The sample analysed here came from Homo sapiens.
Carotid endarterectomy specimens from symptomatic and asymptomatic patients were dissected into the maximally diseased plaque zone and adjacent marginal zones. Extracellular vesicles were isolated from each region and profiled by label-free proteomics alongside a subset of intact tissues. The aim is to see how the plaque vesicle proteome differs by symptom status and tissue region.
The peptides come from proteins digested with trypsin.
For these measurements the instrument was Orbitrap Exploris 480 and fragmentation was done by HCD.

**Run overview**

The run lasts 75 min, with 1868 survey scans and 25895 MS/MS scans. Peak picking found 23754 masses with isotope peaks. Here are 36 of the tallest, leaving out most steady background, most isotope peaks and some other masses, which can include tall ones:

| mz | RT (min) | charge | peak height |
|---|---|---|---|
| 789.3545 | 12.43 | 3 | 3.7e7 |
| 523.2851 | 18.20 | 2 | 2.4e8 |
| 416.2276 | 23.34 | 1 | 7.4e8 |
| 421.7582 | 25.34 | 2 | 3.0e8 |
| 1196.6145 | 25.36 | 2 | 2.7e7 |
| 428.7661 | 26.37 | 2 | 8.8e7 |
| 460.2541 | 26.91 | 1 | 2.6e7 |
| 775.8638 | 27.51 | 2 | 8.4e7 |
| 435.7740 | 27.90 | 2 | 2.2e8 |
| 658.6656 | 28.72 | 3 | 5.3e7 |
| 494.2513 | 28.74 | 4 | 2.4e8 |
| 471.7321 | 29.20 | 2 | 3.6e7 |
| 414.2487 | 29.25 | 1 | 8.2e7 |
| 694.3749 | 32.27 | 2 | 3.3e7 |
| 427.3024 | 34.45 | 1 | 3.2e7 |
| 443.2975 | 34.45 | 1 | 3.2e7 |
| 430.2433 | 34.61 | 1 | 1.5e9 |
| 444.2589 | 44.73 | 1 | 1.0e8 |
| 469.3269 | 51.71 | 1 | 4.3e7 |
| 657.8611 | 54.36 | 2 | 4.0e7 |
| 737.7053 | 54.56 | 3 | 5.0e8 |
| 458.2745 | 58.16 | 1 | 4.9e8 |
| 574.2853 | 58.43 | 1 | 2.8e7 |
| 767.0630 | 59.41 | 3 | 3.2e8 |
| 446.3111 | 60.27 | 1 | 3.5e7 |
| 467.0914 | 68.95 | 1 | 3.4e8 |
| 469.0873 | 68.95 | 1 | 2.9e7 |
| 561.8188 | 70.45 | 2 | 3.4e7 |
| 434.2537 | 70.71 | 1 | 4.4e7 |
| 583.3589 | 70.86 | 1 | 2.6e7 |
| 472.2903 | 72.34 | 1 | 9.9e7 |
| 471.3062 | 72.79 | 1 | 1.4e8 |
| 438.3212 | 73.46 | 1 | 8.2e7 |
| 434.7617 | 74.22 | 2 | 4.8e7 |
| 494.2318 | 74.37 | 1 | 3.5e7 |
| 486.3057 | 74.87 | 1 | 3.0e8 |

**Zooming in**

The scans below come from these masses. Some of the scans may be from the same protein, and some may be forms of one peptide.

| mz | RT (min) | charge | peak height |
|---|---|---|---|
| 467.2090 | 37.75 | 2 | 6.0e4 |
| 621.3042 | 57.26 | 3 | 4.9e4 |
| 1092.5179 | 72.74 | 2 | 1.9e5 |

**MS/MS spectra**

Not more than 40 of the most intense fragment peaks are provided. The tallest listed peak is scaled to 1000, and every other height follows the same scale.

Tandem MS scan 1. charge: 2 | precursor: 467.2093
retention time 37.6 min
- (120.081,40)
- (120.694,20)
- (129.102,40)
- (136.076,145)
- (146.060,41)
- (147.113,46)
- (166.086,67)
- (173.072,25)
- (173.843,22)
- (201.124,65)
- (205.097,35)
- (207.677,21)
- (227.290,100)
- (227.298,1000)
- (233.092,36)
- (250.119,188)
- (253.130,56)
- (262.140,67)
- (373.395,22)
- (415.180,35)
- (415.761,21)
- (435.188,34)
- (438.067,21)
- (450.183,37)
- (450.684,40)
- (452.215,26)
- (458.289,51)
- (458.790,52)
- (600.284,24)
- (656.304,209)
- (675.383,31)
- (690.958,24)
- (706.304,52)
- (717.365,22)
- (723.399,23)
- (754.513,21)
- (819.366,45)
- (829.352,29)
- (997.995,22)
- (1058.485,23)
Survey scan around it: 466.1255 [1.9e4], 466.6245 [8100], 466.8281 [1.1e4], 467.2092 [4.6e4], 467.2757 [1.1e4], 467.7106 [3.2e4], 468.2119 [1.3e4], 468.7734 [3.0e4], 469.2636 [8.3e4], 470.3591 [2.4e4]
Proposed sequence: NYGFW[+3.9949]DK [fairly high, 90%]
Peak labels:
120.081 immonium F
129.102 y1-H2O
136.076 immonium Y
147.113 y1
250.119 a2
262.140 y2
435.188 y3-NH3
452.215 y3
656.304 y5
819.366 y6

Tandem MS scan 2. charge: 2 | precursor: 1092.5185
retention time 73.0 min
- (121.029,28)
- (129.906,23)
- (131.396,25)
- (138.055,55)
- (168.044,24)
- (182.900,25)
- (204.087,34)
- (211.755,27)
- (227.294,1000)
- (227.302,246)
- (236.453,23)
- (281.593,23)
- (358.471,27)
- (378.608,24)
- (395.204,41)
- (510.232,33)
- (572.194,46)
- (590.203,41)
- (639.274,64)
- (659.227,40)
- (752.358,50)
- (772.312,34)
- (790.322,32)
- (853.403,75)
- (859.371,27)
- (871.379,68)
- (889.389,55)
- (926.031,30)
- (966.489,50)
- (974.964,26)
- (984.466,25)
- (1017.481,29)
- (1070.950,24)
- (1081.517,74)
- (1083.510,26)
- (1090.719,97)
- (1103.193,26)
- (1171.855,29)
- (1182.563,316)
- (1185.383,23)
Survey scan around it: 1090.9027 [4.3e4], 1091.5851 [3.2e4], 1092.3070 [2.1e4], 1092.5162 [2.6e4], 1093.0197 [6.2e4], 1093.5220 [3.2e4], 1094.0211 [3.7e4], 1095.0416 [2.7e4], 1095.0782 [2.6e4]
Proposed sequence: GGSDSDASLVITDLTLEDYGR [high, 99%]
Peak labels:
395.204 y3
510.232 y4
572.194 b7-H2O
590.203 b7
639.274 y5
659.227 b8-H2O
752.358 y6
772.312 b9-H2O
790.322 b9
853.403 y7
871.379 b10-H2O
889.389 b10
966.489 y8
984.466 b11-H2O
1081.517 y9
1083.510 precursor-H2O 2+
1182.563 y10

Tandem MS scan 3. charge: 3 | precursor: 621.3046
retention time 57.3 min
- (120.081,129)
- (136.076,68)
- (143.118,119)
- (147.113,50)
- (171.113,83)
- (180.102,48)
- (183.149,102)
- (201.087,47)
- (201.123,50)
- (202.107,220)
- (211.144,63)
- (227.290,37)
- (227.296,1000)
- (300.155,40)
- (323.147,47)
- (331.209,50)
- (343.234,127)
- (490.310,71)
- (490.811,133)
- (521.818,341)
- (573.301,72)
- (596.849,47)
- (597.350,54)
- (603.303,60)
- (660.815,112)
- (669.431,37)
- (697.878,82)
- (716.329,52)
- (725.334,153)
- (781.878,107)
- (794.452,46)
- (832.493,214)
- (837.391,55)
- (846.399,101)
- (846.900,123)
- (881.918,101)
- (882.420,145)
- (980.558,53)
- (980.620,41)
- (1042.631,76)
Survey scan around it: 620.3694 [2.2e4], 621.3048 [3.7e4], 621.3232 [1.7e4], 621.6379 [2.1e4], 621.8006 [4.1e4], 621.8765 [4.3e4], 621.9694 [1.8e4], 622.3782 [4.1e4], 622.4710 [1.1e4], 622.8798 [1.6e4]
Proposed sequence: VAELEN[+0.9840]SEFRAFSSFK [fairly high, 90%]
Peak labels:
120.081 immonium F
143.118 a2
147.113 y1
171.113 b2
300.155 b3
603.303 y10 2+
660.815 y11 2+
716.329 y12-H2O 2+
725.334 y12 2+
781.878 y13 2+
837.391 y14-H2O 2+
846.399 y14 2+
846.900 y14 2+ isotope
881.918 y15 2+
882.420 y15 2+ isotope

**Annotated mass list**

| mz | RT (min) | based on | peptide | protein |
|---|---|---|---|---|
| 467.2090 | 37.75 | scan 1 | NYGFW[+3.9949]DK | HAPLN1 |
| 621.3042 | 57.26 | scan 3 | VAELEN[+0.9840]SEFRAFSSFK | CD58 |
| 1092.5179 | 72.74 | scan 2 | GGSDSDASLVITDLTLEDYGR | HAPLN1 |

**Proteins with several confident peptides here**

- Scans 1 and 2: 2 peptides of Hyaluronan and proteoglycan link protein 1 (HAPLN1, P10915). These scans cover residues 116-136 and 237-243 of its 354 residues.